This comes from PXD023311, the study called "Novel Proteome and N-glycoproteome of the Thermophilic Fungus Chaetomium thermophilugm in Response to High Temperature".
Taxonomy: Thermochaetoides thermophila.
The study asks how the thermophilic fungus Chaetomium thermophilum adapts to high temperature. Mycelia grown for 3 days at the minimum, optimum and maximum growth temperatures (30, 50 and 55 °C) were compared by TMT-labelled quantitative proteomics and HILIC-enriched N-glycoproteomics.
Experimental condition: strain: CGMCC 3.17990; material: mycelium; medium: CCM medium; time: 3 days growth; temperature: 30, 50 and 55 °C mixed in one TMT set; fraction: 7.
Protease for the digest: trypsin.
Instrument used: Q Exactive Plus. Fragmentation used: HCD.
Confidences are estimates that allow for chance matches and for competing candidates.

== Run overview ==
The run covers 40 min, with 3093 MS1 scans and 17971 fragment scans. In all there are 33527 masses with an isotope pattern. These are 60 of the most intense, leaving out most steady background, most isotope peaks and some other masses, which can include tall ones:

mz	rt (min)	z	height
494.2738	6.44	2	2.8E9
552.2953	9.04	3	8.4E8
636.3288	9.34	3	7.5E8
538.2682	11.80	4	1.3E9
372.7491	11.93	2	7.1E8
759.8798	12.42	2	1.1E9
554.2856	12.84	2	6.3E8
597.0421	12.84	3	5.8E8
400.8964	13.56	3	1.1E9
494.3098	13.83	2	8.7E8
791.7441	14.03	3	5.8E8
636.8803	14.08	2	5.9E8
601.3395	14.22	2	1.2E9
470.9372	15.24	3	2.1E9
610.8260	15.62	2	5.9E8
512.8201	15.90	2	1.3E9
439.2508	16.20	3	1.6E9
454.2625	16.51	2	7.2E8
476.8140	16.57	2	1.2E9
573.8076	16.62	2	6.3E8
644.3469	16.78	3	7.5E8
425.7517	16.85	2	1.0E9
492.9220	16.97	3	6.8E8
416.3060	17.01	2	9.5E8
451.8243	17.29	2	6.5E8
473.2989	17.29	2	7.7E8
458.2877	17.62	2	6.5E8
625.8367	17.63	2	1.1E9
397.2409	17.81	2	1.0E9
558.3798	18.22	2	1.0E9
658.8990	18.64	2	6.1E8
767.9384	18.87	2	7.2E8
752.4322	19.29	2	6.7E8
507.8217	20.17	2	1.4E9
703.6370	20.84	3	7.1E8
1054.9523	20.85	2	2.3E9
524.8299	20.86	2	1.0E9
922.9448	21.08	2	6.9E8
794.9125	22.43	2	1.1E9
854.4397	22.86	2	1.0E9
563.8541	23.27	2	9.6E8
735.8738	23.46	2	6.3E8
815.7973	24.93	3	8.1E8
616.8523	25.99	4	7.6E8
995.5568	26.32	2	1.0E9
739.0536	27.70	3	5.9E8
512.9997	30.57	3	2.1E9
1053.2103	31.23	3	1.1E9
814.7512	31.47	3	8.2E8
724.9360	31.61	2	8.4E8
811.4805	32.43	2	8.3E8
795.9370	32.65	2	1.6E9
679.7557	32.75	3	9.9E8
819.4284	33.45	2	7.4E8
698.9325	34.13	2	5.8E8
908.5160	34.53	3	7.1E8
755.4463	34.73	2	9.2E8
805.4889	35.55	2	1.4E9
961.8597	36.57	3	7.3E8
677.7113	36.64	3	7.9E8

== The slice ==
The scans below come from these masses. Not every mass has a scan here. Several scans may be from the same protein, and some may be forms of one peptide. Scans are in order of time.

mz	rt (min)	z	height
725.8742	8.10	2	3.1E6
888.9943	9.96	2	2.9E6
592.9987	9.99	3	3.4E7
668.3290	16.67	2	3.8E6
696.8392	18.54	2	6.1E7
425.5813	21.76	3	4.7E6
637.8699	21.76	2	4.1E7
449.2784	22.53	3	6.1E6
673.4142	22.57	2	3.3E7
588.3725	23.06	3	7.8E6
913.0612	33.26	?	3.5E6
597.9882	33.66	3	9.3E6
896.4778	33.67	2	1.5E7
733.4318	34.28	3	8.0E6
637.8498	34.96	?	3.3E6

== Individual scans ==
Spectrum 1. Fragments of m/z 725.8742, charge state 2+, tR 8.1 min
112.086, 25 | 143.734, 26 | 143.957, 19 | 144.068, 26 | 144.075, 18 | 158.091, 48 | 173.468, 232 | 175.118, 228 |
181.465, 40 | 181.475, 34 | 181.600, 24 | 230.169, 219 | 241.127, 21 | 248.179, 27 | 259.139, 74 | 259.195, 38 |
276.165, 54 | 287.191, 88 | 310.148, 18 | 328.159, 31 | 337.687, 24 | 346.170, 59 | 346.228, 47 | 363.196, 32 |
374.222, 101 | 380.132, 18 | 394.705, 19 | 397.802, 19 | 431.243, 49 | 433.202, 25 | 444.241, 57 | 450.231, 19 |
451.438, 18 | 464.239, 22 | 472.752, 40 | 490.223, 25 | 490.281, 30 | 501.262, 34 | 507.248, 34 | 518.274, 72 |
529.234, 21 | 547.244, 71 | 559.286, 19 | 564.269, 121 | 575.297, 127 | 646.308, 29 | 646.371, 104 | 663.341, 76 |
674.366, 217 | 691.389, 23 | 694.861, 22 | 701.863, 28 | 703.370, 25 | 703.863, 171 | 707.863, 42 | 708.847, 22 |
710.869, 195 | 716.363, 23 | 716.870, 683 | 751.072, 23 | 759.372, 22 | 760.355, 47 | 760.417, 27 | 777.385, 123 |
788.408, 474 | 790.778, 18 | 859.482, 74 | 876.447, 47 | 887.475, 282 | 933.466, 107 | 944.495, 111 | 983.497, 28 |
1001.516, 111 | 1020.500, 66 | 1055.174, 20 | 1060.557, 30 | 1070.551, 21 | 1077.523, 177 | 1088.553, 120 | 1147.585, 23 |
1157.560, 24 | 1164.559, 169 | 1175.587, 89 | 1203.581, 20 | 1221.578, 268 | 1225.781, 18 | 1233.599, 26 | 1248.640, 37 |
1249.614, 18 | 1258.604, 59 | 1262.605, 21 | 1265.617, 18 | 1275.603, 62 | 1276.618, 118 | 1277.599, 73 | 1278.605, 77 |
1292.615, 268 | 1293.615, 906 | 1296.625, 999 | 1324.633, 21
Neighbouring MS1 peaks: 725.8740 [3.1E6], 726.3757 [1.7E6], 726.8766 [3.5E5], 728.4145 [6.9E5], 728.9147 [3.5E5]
Putative peptide: (+229.16)-GSGSGVNVGGSSTR, probability 0.99
Protein: Putative sequence-specific DNA binding protein (CTHT_0012790, G0S194, Chaetomium thermophilum)
Interpreted peaks:
- parent-18^2, 716.87
- b7, 788.41
- b8, 887.48
- y1, 175.12
- whole tag, 230.17
- b6, 674.37
- y12, 1077.52
- y13, 1164.56
- b5, 575.30
- y8, 777.39
- y6, 564.27
- b11, 1088.55
- b13, 1276.62
- b10, 1001.52
- b9, 944.50
- y10, 933.47
- a6, 646.37
- b2, 374.22
- b12, 1175.59
- b1, 287.19
- y7, 663.34
- a8, 859.48
- y2-17, 259.14
- b4, 518.27
- y6-17, 547.24
- y11, 1020.50
- b13-18, 1258.60
- y3-17, 346.17
- y2, 276.17
- b3, 431.24
- y1-17, 158.09
- y8-17, 760.36
- y9, 876.45
- a2, 346.23
- a1, 259.20
- a13, 1248.64
- y5, 507.25
- y3, 363.20
- internal NVGG, 328.16
- a11, 1060.56
- a4, 490.28
- y7-17, 646.31
- b10-18, 983.50
- a7, 760.42
- y4-17, 433.20
- y5-17, 490.22
- Imm-R-17, 112.09
- b12-18, 1157.56
- a12, 1147.59
- y8-18, 759.37
- b11-18, 1070.55
- y4, 450.23

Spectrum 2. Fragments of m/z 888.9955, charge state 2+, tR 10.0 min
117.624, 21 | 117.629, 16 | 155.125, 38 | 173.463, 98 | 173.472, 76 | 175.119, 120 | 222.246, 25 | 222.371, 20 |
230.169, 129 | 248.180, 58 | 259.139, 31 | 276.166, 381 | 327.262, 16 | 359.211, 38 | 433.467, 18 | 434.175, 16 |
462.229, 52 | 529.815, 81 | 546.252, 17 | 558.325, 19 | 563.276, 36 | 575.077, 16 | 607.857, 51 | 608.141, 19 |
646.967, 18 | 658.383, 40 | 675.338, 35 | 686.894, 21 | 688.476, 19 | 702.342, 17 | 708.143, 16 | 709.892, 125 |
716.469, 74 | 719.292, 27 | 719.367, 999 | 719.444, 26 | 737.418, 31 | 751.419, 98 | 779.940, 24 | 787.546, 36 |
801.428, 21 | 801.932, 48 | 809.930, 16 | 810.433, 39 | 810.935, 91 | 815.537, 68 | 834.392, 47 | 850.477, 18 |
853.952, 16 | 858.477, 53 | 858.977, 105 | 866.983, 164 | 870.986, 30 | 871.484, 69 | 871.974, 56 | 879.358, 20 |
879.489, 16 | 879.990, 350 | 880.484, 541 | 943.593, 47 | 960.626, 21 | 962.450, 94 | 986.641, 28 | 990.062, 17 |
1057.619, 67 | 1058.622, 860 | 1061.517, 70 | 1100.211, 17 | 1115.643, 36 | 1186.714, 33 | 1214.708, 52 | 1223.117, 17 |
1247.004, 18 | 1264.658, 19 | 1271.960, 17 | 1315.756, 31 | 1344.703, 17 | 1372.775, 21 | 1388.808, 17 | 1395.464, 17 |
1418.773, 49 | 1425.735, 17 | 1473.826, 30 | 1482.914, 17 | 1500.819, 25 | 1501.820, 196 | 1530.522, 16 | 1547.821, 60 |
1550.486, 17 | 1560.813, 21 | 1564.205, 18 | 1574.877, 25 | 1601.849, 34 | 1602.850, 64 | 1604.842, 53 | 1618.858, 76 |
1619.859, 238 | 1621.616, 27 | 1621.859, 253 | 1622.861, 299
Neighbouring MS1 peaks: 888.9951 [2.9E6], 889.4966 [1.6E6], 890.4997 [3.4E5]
Putative peptide: (+229.16)-EK(+229.16)VQDGVTGETR, probability 0.99
Protein: Glycogen synthase kinase 3-like protein (CTHT_0061960, G0SE04, Chaetomium thermophilum)
Interpreted peaks:
- y7, 719.37
- b5, 1058.62
- parent-17^2, 880.48
- y2, 276.17
- parent-18^2, 879.99
- b10, 1501.82
- whole tag, 230.17
- y11^2, 709.89
- y1, 175.12
- b10^2, 751.42
- y9, 962.45
- b2, 716.47
- y10, 1061.52
- b3, 815.54
- y4, 462.23
- b7, 1214.71
- b7^2, 607.86
- y11, 1418.77
- b11^2, 801.93
- b4, 943.59
- y8, 834.39
- b8^2, 658.38
- b1, 359.21
- b6, 1115.64
- a3, 787.55
- y5, 563.28
- a7, 1186.71
- b8, 1315.76
- y2-17, 259.14
- a10, 1473.83
- b9^2, 686.89
- b9, 1372.78
- b6^2, 558.33
- a2, 688.48
- y7-17, 702.34
- y5-17, 546.25

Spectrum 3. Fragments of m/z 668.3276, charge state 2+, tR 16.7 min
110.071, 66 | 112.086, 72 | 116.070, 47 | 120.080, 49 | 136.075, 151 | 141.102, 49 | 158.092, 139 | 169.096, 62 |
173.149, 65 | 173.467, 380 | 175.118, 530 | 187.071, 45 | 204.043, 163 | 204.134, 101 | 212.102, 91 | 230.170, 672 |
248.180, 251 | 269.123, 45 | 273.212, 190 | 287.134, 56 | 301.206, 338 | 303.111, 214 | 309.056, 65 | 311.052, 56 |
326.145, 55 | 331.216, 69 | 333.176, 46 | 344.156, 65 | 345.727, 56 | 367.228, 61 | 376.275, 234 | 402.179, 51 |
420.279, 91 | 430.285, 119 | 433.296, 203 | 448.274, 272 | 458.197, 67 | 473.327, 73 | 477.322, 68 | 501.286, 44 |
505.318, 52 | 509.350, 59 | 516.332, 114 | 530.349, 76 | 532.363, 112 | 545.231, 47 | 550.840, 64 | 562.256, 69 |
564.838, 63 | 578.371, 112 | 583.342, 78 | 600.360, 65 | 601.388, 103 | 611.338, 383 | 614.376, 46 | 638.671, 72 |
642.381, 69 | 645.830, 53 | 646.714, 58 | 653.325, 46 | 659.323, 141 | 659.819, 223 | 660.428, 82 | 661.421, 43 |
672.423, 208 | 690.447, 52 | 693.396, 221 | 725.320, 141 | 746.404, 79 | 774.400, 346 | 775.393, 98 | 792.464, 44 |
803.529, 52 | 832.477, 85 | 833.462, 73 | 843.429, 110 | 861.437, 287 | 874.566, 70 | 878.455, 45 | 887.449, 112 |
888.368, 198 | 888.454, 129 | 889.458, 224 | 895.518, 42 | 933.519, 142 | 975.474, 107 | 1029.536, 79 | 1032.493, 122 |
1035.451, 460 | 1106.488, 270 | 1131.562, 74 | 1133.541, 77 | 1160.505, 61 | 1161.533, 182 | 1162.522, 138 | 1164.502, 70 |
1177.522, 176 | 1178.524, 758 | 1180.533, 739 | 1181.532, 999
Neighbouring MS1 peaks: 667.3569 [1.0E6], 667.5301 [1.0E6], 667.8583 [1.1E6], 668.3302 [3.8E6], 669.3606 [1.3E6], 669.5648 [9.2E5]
Putative peptide: (+229.16)-AFYYSNGER, probability 0.99
Protein: Glycogen synthase kinase 3-like protein (CTHT_0061960, G0SE04, Chaetomium thermophilum)
Interpreted peaks:
- whole tag, 230.17
- y1, 175.12
- y8, 1035.45
- b3, 611.34
- b4, 774.40
- b1, 301.21
- b5, 861.44
- b2, 448.27
- parent-17^2, 659.82
- a1, 273.21
- b8, 1161.53
- Imm-Y, 136.08
- parent-18^2, 659.32
- y6, 725.32
- y1-17, 158.09
- b7, 1032.49
- b5-18, 843.43
- b6, 975.47
- a2, 420.28
- a4, 746.40
- a3, 583.34
- a8, 1133.54
- Imm-R-17, 112.09
- y5, 562.26
- y4-17, 458.20
- y3-17, 344.16
- y2-17, 287.13
- Imm-F, 120.08
- y5-17, 545.23

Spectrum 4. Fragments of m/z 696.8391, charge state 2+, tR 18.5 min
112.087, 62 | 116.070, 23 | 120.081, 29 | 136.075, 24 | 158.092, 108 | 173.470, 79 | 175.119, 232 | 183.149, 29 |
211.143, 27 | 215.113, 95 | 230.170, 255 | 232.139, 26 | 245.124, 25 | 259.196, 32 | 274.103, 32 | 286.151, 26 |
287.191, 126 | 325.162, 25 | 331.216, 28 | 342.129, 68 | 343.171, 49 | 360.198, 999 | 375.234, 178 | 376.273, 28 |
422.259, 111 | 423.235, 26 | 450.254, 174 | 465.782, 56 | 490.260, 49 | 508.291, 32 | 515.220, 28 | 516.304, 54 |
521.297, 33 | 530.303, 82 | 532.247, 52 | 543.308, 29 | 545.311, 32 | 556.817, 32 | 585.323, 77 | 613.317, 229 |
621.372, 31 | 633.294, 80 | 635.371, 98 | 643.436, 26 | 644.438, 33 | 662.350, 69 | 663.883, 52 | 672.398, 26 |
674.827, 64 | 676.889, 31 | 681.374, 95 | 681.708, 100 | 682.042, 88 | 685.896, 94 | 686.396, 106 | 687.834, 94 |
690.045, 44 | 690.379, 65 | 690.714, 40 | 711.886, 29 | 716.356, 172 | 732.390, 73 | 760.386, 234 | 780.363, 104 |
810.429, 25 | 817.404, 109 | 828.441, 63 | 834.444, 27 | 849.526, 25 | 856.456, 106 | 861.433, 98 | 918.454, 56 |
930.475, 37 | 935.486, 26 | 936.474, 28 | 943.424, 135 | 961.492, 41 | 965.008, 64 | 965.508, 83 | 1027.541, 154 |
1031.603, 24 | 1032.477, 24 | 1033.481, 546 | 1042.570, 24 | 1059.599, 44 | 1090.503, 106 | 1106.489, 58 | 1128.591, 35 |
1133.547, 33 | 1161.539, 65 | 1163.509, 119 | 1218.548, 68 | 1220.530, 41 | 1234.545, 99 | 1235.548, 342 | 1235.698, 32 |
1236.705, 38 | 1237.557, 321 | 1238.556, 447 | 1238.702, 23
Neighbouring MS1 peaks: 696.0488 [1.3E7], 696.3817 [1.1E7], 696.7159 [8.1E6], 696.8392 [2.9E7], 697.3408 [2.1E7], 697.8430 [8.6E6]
Putative peptide: (+229.16)-GYYFTGDGAGR, probability 0.99
Protein: Acetyl-coenzyme A synthetase (CTHT_0004420, G0RZW2, Chaetomium thermophilum)
Interpreted peaks:
- y4, 360.20
- b7, 1033.48
- whole tag, 230.17
- b4, 760.39
- y1, 175.12
- b3, 613.32
- b2, 450.25
- y9, 943.42
- b1, 287.19
- a2, 422.26
- y1-17, 158.09
- b8, 1090.50
- y8, 780.36
- b5, 861.43
- y2-17, 215.11
- parent-18^2, 687.83
- y7, 633.29
- a3, 585.32
- a4, 732.39
- b9, 1161.54
- Imm-R-17, 112.09
- y10, 1106.49
- b6, 918.45
- y6, 532.25
- y4-17, 343.17
- a9, 1133.55
- a1, 259.20
- internal TGD, 274.10
- Imm-F, 120.08
- y6-17, 515.22
- y3-17, 286.15
- y2, 232.14
- Imm-Y, 136.08

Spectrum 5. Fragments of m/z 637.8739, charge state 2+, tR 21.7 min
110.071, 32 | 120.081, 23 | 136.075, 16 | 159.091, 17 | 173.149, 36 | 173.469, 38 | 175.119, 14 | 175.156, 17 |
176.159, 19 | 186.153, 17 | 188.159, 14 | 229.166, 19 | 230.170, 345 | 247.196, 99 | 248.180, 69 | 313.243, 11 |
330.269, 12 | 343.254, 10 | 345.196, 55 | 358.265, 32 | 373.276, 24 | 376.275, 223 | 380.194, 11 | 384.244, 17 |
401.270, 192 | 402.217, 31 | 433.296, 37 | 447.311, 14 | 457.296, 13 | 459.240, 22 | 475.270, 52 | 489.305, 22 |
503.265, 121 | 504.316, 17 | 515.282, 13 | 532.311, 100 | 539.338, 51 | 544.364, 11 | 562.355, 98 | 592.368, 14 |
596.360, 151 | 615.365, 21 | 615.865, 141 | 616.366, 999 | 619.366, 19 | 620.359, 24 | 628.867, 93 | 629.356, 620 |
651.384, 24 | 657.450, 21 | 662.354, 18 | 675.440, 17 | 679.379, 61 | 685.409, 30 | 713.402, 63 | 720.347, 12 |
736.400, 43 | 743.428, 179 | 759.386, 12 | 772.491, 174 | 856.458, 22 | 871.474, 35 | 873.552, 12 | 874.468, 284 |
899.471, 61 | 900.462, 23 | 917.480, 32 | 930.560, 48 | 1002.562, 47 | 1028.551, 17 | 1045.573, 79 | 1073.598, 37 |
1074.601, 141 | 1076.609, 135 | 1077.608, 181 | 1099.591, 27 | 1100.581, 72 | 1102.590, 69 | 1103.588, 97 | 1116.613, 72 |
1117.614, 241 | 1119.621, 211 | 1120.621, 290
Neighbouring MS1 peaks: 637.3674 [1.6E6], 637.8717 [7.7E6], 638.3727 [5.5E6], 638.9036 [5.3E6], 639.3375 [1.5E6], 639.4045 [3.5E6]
Putative peptide: (+229.16)-DGTPIWK(+229.16), probability 0.90
Protein: Uncharacterized protein (CTHT_0062650, G0SE67, Chaetomium thermophilum)
Interpreted peaks:
- whole tag, 230.17
- y1, 376.28
- y4, 772.49
- b3, 503.27
- y2, 562.36
- parent-18^2, 628.87
- b5, 713.40
- b1, 345.20
- a3, 475.27
- y6, 930.56
- y1-18, 358.27
- b2, 402.22
- a5, 685.41
- Imm-W, 159.09
- y3, 675.44

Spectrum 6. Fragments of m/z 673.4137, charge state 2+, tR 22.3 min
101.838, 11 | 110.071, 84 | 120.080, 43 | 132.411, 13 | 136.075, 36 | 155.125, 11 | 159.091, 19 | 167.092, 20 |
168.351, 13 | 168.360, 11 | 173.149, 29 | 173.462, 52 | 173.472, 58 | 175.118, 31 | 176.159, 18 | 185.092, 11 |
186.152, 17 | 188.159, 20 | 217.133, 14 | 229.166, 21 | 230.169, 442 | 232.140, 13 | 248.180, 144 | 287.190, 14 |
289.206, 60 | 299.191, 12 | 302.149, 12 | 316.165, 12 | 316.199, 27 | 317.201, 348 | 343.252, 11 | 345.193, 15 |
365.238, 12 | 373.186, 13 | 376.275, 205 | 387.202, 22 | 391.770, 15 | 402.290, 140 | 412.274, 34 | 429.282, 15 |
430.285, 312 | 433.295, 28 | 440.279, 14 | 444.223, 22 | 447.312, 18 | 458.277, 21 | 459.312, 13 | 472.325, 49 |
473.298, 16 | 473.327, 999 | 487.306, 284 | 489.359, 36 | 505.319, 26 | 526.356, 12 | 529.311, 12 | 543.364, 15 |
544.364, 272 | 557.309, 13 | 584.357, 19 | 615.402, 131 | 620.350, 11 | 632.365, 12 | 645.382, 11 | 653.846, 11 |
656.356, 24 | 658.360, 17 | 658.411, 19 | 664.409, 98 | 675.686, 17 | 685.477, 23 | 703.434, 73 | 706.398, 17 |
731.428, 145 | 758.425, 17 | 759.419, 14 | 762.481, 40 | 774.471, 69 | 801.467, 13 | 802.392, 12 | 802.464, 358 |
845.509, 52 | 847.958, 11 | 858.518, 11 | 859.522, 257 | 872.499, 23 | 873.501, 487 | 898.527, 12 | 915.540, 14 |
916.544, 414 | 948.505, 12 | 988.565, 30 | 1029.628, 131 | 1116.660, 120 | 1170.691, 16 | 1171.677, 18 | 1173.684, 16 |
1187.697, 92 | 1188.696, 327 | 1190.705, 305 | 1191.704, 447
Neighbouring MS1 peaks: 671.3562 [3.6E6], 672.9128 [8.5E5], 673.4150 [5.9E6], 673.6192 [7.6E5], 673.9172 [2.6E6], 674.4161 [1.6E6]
Putative peptide: (+229.16)-SIGPFAAPK(+229.16), probability 0.99
Protein: Acetyl-coenzyme A synthetase (CTHT_0004420, G0RZW2, Chaetomium thermophilum)
Interpreted peaks:
- y2, 473.33
- b7, 873.50
- whole tag, 230.17
- y7, 916.54
- b6, 802.46
- b1, 317.20
- b2, 430.29
- b3, 487.31
- y3, 544.36
- y6, 859.52
- y1, 376.28
- b5, 731.43
- a2, 402.29
- y8, 1029.63
- y4, 615.40
- parent-18^2, 664.41
- a5, 703.43
- a6, 774.47
- a1, 289.21
- a7, 845.51
- Imm-F, 120.08
- b2-18, 412.27
- internal PFAA, 387.20
- b4, 584.36
- internal GPFA, 373.19
- a3, 459.31
- internal PFA, 316.17
- y3-18, 526.36
- internal GPF, 302.15

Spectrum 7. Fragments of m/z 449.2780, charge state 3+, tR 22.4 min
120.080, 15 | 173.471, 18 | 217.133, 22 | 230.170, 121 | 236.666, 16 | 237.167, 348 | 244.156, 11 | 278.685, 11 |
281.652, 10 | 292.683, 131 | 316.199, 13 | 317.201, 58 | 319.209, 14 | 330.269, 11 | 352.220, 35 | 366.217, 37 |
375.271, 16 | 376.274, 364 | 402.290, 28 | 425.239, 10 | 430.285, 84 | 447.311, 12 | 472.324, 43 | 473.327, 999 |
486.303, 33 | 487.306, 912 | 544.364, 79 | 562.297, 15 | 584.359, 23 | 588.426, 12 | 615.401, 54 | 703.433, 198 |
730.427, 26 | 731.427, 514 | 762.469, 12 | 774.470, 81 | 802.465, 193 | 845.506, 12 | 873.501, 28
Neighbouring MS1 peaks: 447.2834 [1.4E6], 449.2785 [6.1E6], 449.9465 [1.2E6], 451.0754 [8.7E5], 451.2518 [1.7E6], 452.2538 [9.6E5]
The same neutral mass as scan 6, at another charge and at about the same time. Recurring here: scan 6's b4, b5, b6, b7, y1, y2, y3 and y4.
Putative peptide: (+229.16)-SIGPFAAPK(+229.16), probability 0.99
Protein: Acetyl-coenzyme A synthetase (CTHT_0004420, G0RZW2, Chaetomium thermophilum)
Interpreted peaks:
- y2, 473.33
- b3, 487.31
- b5, 731.43
- y1, 376.27
- y2^2, 237.17
- a5, 703.43
- b6, 802.47
- whole tag, 230.17
- b2, 430.29
- a6, 774.47
- y3, 544.36
- b1, 317.20
- y4, 615.40
- a2, 402.29
- b7, 873.50
- b4, 584.36
- Imm-F, 120.08
- y5, 762.47
- a7, 845.51

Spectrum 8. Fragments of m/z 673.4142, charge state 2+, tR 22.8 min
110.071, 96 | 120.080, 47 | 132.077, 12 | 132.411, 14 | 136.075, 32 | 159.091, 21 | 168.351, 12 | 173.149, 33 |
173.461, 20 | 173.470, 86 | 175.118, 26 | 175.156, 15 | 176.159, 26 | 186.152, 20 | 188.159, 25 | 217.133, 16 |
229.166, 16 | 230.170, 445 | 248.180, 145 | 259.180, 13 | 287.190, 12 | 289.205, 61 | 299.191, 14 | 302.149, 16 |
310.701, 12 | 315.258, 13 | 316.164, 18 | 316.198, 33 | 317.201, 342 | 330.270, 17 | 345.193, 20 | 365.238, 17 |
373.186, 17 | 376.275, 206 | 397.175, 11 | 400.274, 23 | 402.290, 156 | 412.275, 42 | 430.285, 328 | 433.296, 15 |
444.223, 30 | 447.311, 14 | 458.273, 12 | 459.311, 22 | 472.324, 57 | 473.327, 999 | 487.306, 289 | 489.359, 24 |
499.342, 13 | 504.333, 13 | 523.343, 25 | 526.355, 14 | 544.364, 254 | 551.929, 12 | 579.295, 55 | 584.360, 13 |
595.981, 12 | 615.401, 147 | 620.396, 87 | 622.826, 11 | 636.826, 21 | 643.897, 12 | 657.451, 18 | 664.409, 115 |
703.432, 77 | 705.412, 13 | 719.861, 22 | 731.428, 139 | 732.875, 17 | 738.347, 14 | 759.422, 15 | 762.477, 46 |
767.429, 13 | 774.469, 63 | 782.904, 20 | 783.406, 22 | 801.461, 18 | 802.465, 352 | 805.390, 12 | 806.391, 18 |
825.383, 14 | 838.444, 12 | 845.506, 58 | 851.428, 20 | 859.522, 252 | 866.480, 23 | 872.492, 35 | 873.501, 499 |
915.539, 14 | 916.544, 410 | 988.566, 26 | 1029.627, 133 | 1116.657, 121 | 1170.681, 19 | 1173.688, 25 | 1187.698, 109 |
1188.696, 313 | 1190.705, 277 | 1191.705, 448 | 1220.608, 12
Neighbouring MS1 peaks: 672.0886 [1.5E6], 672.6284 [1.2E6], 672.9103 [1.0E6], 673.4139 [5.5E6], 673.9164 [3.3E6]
The same precursor as scan 6. The peaks in common include scan 6's b7, y1, y2, y3, y4, y6, y7 and y8.
Putative peptide: (+229.16)-SIGPFAAPK(+229.16), probability 0.99
Protein: Acetyl-coenzyme A synthetase (CTHT_0004420, G0RZW2, Chaetomium thermophilum)
Interpreted peaks:
- y2, 473.33
- b7, 873.50
- whole tag, 230.17
- y7, 916.54
- b6, 802.47
- b1, 317.20
- b2, 430.29
- b3, 487.31
- y3, 544.36
- y6, 859.52
- y1, 376.28
- a2, 402.29
- y4, 615.40
- b5, 731.43
- y8, 1029.63
- parent-18^2, 664.41
- a5, 703.43
- a6, 774.47
- a1, 289.21
- a7, 845.51
- Imm-F, 120.08
- y5, 762.48
- b2-18, 412.28
- a3, 459.31
- internal PFA, 316.16
- internal GPFA, 373.19
- internal GPF, 302.15
- y3-18, 526.36
- b4, 584.36

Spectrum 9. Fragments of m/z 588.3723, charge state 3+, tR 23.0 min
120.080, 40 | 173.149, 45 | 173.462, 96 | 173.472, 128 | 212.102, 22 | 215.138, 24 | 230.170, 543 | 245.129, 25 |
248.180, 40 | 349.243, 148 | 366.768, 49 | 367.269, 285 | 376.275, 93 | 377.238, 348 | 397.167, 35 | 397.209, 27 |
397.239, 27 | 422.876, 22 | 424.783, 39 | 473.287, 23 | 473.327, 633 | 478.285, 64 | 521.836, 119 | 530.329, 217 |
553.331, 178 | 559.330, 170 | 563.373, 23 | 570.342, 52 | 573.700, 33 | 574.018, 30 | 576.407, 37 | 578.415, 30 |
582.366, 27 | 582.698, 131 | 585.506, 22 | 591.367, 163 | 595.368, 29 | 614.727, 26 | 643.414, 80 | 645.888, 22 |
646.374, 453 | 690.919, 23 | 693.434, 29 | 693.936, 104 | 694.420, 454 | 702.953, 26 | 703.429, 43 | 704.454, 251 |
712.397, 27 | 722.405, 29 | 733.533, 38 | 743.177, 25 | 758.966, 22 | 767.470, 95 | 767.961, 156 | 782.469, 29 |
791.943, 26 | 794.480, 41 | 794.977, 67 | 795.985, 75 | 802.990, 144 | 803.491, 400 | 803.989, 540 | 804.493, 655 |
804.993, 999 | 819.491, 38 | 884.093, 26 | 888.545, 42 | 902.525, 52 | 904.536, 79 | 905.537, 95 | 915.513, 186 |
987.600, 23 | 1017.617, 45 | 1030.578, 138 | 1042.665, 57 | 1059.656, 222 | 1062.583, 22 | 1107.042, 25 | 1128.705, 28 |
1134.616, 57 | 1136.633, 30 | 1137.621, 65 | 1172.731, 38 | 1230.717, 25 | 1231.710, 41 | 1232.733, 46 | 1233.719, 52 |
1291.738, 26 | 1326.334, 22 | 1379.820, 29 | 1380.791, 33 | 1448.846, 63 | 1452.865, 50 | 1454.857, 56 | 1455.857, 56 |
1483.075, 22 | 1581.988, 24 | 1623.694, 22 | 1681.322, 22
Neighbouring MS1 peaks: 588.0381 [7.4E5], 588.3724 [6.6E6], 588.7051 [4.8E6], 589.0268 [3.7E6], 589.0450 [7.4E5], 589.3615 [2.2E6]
Putative peptide: (+229.16)-FTLLPNDK(+229.16)K(+229.16), probability 0.99
Protein: Pre-mRNA-splicing factor RSE1 (CTHT_0024090, G0S5A2, Chaetomium thermophilum)
Interpreted peaks:
- whole tag, 230.17
- b8^2, 694.42
- b1, 377.24
- y2^2, 367.27
- b4, 704.45
- y5, 1059.66
- y5^2, 530.33
- b3, 591.37
- a1, 349.24
- b7, 1030.58
- parent-17^3, 582.70
- y8^2, 693.94
- y1, 376.28
- y7^2, 643.41
- b2, 478.29
- Imm-F, 120.08
- y3^2, 424.78
- y2, 733.53
- y6, 1172.73
- parent-18^3, 582.37
- a3, 563.37
- y4-17^2, 473.29

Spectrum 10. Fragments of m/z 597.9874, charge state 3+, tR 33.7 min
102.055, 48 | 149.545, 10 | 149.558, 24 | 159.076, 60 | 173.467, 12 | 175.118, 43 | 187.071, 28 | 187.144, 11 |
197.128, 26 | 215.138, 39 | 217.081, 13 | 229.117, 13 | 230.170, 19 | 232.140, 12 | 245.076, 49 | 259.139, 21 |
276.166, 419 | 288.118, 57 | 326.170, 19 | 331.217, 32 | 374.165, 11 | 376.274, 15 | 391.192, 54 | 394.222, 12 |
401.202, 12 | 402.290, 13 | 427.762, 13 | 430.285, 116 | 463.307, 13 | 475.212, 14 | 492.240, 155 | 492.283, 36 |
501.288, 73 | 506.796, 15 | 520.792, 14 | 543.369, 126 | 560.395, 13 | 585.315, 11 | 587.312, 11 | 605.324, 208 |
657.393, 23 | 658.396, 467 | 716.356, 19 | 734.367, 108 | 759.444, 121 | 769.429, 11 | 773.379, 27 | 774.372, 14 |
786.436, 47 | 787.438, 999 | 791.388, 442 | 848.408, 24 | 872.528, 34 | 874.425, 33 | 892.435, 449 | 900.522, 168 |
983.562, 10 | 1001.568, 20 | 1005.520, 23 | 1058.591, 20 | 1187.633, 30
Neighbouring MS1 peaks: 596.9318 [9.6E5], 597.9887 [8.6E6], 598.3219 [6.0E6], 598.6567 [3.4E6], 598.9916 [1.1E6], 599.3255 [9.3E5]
Putative peptide: (+229.16)-TVLDEITGELTDTR, probability 0.99
Protein: Pre-mRNA-splicing factor RSE1 (CTHT_0024090, G0S5A2, Chaetomium thermophilum)
Interpreted peaks:
- b5, 787.44
- b4, 658.40
- y8, 892.44
- y7, 791.39
- y2, 276.17
- y5, 605.32
- b6, 900.52
- y4, 492.24
- b3, 543.37
- a5, 759.44
- b2, 430.29
- y6, 734.37
- internal TG, 159.08
- internal TGE, 288.12
- y3, 391.19
- internal DE, 245.08
- Imm-E, 102.06
- y1, 175.12
- internal IT, 215.14
- a6, 872.53
- y8-18, 874.43
- b1, 331.22
- b9, 1187.63
- internal GE, 187.07
- y7-18, 773.38
- internal IT-18, 197.13
- y9, 1005.52
- y2-17, 259.14
- b7, 1001.57
- b8, 1058.59
- whole tag, 230.17
- y6-18, 716.36
- y4-17, 475.21
- internal TD, 217.08
- a2, 402.29
- internal LD, 229.12
- internal EITG, 401.20
- y5-18, 587.31
- b5-18, 769.43
- internal IT-28, 187.14
- y3-17, 374.17
- b7-18, 983.56

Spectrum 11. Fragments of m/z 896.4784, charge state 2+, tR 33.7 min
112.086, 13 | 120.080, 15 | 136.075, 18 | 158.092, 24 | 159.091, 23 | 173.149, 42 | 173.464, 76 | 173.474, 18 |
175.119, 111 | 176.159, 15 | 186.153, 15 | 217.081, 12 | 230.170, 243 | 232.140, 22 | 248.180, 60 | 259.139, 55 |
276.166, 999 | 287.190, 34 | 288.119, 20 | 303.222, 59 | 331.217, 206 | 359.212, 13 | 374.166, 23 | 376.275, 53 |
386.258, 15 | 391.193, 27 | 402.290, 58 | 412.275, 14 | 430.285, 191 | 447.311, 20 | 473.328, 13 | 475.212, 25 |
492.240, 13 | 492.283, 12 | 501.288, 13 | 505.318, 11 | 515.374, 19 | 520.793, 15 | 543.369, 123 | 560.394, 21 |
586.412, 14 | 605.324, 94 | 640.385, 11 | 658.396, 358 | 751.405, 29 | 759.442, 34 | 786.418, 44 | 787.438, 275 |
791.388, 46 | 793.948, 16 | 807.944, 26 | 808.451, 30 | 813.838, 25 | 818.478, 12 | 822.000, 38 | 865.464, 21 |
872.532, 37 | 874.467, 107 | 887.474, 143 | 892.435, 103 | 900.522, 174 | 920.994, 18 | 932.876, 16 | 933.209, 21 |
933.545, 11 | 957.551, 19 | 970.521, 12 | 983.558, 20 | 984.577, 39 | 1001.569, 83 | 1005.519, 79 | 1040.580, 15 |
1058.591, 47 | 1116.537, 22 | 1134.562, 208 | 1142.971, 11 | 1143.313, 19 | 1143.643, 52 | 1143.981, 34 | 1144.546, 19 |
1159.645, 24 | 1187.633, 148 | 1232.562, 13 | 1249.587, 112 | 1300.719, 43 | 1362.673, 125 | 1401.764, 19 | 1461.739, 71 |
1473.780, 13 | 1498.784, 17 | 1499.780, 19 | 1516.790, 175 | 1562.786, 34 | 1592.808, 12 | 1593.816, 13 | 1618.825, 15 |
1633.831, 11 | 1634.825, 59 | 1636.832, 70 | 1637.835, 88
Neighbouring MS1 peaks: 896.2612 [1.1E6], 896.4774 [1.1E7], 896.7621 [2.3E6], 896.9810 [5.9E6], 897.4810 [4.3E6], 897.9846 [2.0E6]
The same neutral mass as scan 10, in a different charge state and at about the same time. The peaks in common include scan 10's y1, y2, y3, y4, y5, y7, y8 and y9.
Putative peptide: (+229.16)-TVLDEITGELTDTR, probability 0.99
Protein: Pre-mRNA-splicing factor RSE1 (CTHT_0024090, G0S5A2, Chaetomium thermophilum)
Interpreted peaks:
- y2, 276.17
- b4, 658.40
- b5, 787.44
- whole tag, 230.17
- y10, 1134.56
- b1, 331.22
- b2, 430.29
- b12, 1516.79
- b6, 900.52
- b9, 1187.63
- parent-18^2, 887.47
- y12, 1362.67
- b3, 543.37
- y11, 1249.59
- y1, 175.12
- y8, 892.44
- y5, 605.32
- b7, 1001.57
- y9, 1005.52
- y13, 1461.74
- a1, 303.22
- a2, 402.29
- y2-17, 259.14
- b8, 1058.59
- y7, 791.39
- b10, 1300.72
- a6, 872.53
- a5, 759.44
- y3, 391.19
- y4-17, 475.21
- a9, 1159.65
- y1-17, 158.09
- y3-17, 374.17
- internal TGE, 288.12
- b7-18, 983.56
- b12-18+i, 1499.78
- b11, 1401.76
- a3, 515.37
- b12-18, 1498.78
- b8-18, 1040.58
- b2-18, 412.28
- Imm-R-17, 112.09
- y4, 492.24
- y11-17, 1232.56
- internal TD, 217.08
- b4-18, 640.39
Likely co-fragmented peptide: (+229.16)-EQALDGWDK(+229.16)LPEVPAWLK(+229.16)EEIAK(+229.16)/4 at m/z 896.26, with y1 376.28, y2 447.31, y3 560.39, b5 786.42, y5 818.48, b8 1144.55

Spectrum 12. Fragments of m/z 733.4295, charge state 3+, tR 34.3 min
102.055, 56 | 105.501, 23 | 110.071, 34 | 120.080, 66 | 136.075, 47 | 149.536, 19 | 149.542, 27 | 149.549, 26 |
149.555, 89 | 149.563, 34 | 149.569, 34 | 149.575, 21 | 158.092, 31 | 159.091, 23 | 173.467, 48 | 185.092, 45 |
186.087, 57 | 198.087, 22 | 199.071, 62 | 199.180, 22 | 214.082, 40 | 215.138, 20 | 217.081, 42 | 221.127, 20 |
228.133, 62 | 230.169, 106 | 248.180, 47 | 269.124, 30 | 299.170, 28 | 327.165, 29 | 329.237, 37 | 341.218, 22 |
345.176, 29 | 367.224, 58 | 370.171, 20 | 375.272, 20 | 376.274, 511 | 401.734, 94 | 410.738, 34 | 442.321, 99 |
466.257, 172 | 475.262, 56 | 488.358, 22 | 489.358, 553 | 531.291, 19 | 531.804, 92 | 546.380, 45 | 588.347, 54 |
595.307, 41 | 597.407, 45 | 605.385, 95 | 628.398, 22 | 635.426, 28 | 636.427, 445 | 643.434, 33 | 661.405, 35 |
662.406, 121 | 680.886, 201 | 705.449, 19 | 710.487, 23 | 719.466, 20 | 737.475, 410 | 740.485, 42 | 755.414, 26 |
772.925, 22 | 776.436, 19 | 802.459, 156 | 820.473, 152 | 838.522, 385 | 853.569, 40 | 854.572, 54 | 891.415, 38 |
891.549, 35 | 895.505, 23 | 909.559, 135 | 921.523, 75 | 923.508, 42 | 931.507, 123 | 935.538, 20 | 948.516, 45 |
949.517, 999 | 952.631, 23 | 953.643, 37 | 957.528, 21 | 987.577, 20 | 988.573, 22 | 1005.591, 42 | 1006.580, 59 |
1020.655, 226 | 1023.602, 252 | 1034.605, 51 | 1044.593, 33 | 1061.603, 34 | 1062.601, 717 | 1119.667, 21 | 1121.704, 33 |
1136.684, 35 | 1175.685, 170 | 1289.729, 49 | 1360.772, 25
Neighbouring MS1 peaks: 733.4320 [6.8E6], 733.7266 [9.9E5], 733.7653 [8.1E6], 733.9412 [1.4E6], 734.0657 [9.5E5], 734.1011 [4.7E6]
Putative peptide: (+229.16)-VIYGASELINATTFIK(+229.16), probability 0.99
Protein: Uncharacterized protein (CTHT_0062650, G0SE67, Chaetomium thermophilum)
Interpreted peaks:
- b7, 949.52
- b8, 1062.60
- y2, 489.36
- y1, 376.27
- y3, 636.43
- y4, 737.48
- y5, 838.52
- y7, 1023.60
- b9, 1175.69
- b6-18, 802.46
- b6, 820.47
- y6, 909.56
- b7-18, 931.51
- b4, 662.41
- whole tag, 230.17
- b2, 442.32
- b3, 605.39
- a7, 921.52
- Imm-F, 120.08
- internal IN, 228.13
- internal SE-18, 199.07
- y7-17, 1006.58
- internal NA, 186.09
- Imm-E, 102.06
- a8, 1034.61
- b10, 1289.73
- Imm-Y, 136.08
- internal SE, 217.08
- y7-18, 1005.59
- b1, 329.24
- y6-18, 891.55
- y8, 1136.68
- b8-18, 1044.59
- internal NA-28, 158.09
- internal INA, 299.17
- b11, 1360.77
- internal LIN, 341.22
- y8-17, 1119.67
- y4-18, 719.47

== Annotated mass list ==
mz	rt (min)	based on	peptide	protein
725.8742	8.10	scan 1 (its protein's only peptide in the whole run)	(+229.16)-GSGSGVNVGGSSTR	Putative sequence-specific DNA binding protein (G0S194) (rests on one peptide)
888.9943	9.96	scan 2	(+229.16)-EK(+229.16)VQDGVTGETR	Glycogen synthase kinase 3-like protein (G0SE04)
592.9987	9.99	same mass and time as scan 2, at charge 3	(+229.16)-EK(+229.16)VQDGVTGETR	Glycogen synthase kinase 3-like protein (G0SE04)
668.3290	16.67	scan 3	(+229.16)-AFYYSNGER	Glycogen synthase kinase 3-like protein (G0SE04)
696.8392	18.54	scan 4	(+229.16)-GYYFTGDGAGR	Acetyl-coenzyme A synthetase (G0RZW2)
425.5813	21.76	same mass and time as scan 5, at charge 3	(+229.16)-DGTPIWK(+229.16)	Uncharacterized protein (G0SE67)
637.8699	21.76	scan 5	(+229.16)-DGTPIWK(+229.16)	Uncharacterized protein (G0SE67)
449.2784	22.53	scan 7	(+229.16)-SIGPFAAPK(+229.16)	Acetyl-coenzyme A synthetase (G0RZW2)
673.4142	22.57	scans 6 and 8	(+229.16)-SIGPFAAPK(+229.16)	Acetyl-coenzyme A synthetase (G0RZW2)
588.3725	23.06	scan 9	(+229.16)-FTLLPNDK(+229.16)K(+229.16)	Pre-mRNA-splicing factor RSE1 (G0S5A2)
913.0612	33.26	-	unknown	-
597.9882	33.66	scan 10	(+229.16)-TVLDEITGELTDTR	Pre-mRNA-splicing factor RSE1 (G0S5A2)
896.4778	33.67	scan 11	(+229.16)-TVLDEITGELTDTR	Pre-mRNA-splicing factor RSE1 (G0S5A2)
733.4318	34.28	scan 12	(+229.16)-VIYGASELINATTFIK(+229.16)	Uncharacterized protein (G0SE67)
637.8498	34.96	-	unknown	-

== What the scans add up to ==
- Scans 2 and 3: 2 peptides of Glycogen synthase kinase 3-like protein (CTHT_0061960, G0SE04, Chaetomium thermophilum). These scans cover residues 20-31 and 93-101 of its 394 residues.
- Scans 4, 6, 7 and 8: 2 peptides of Acetyl-coenzyme A synthetase (CTHT_0004420, G0RZW2, Chaetomium thermophilum). These scans cover residues 877-887 and 969-977 of its 1034 residues.
- Scans 5 and 12: 2 peptides of Uncharacterized protein (CTHT_0062650, G0SE67, Chaetomium thermophilum). These scans cover residues 49-55 and 690-705 of its 716 residues.
- Scans 9, 10 and 11: 2 peptides of Pre-mRNA-splicing factor RSE1 (CTHT_0024090, G0S5A2, Chaetomium thermophilum). These scans cover residues 687-700 and 1178-1186 of its 1213 residues.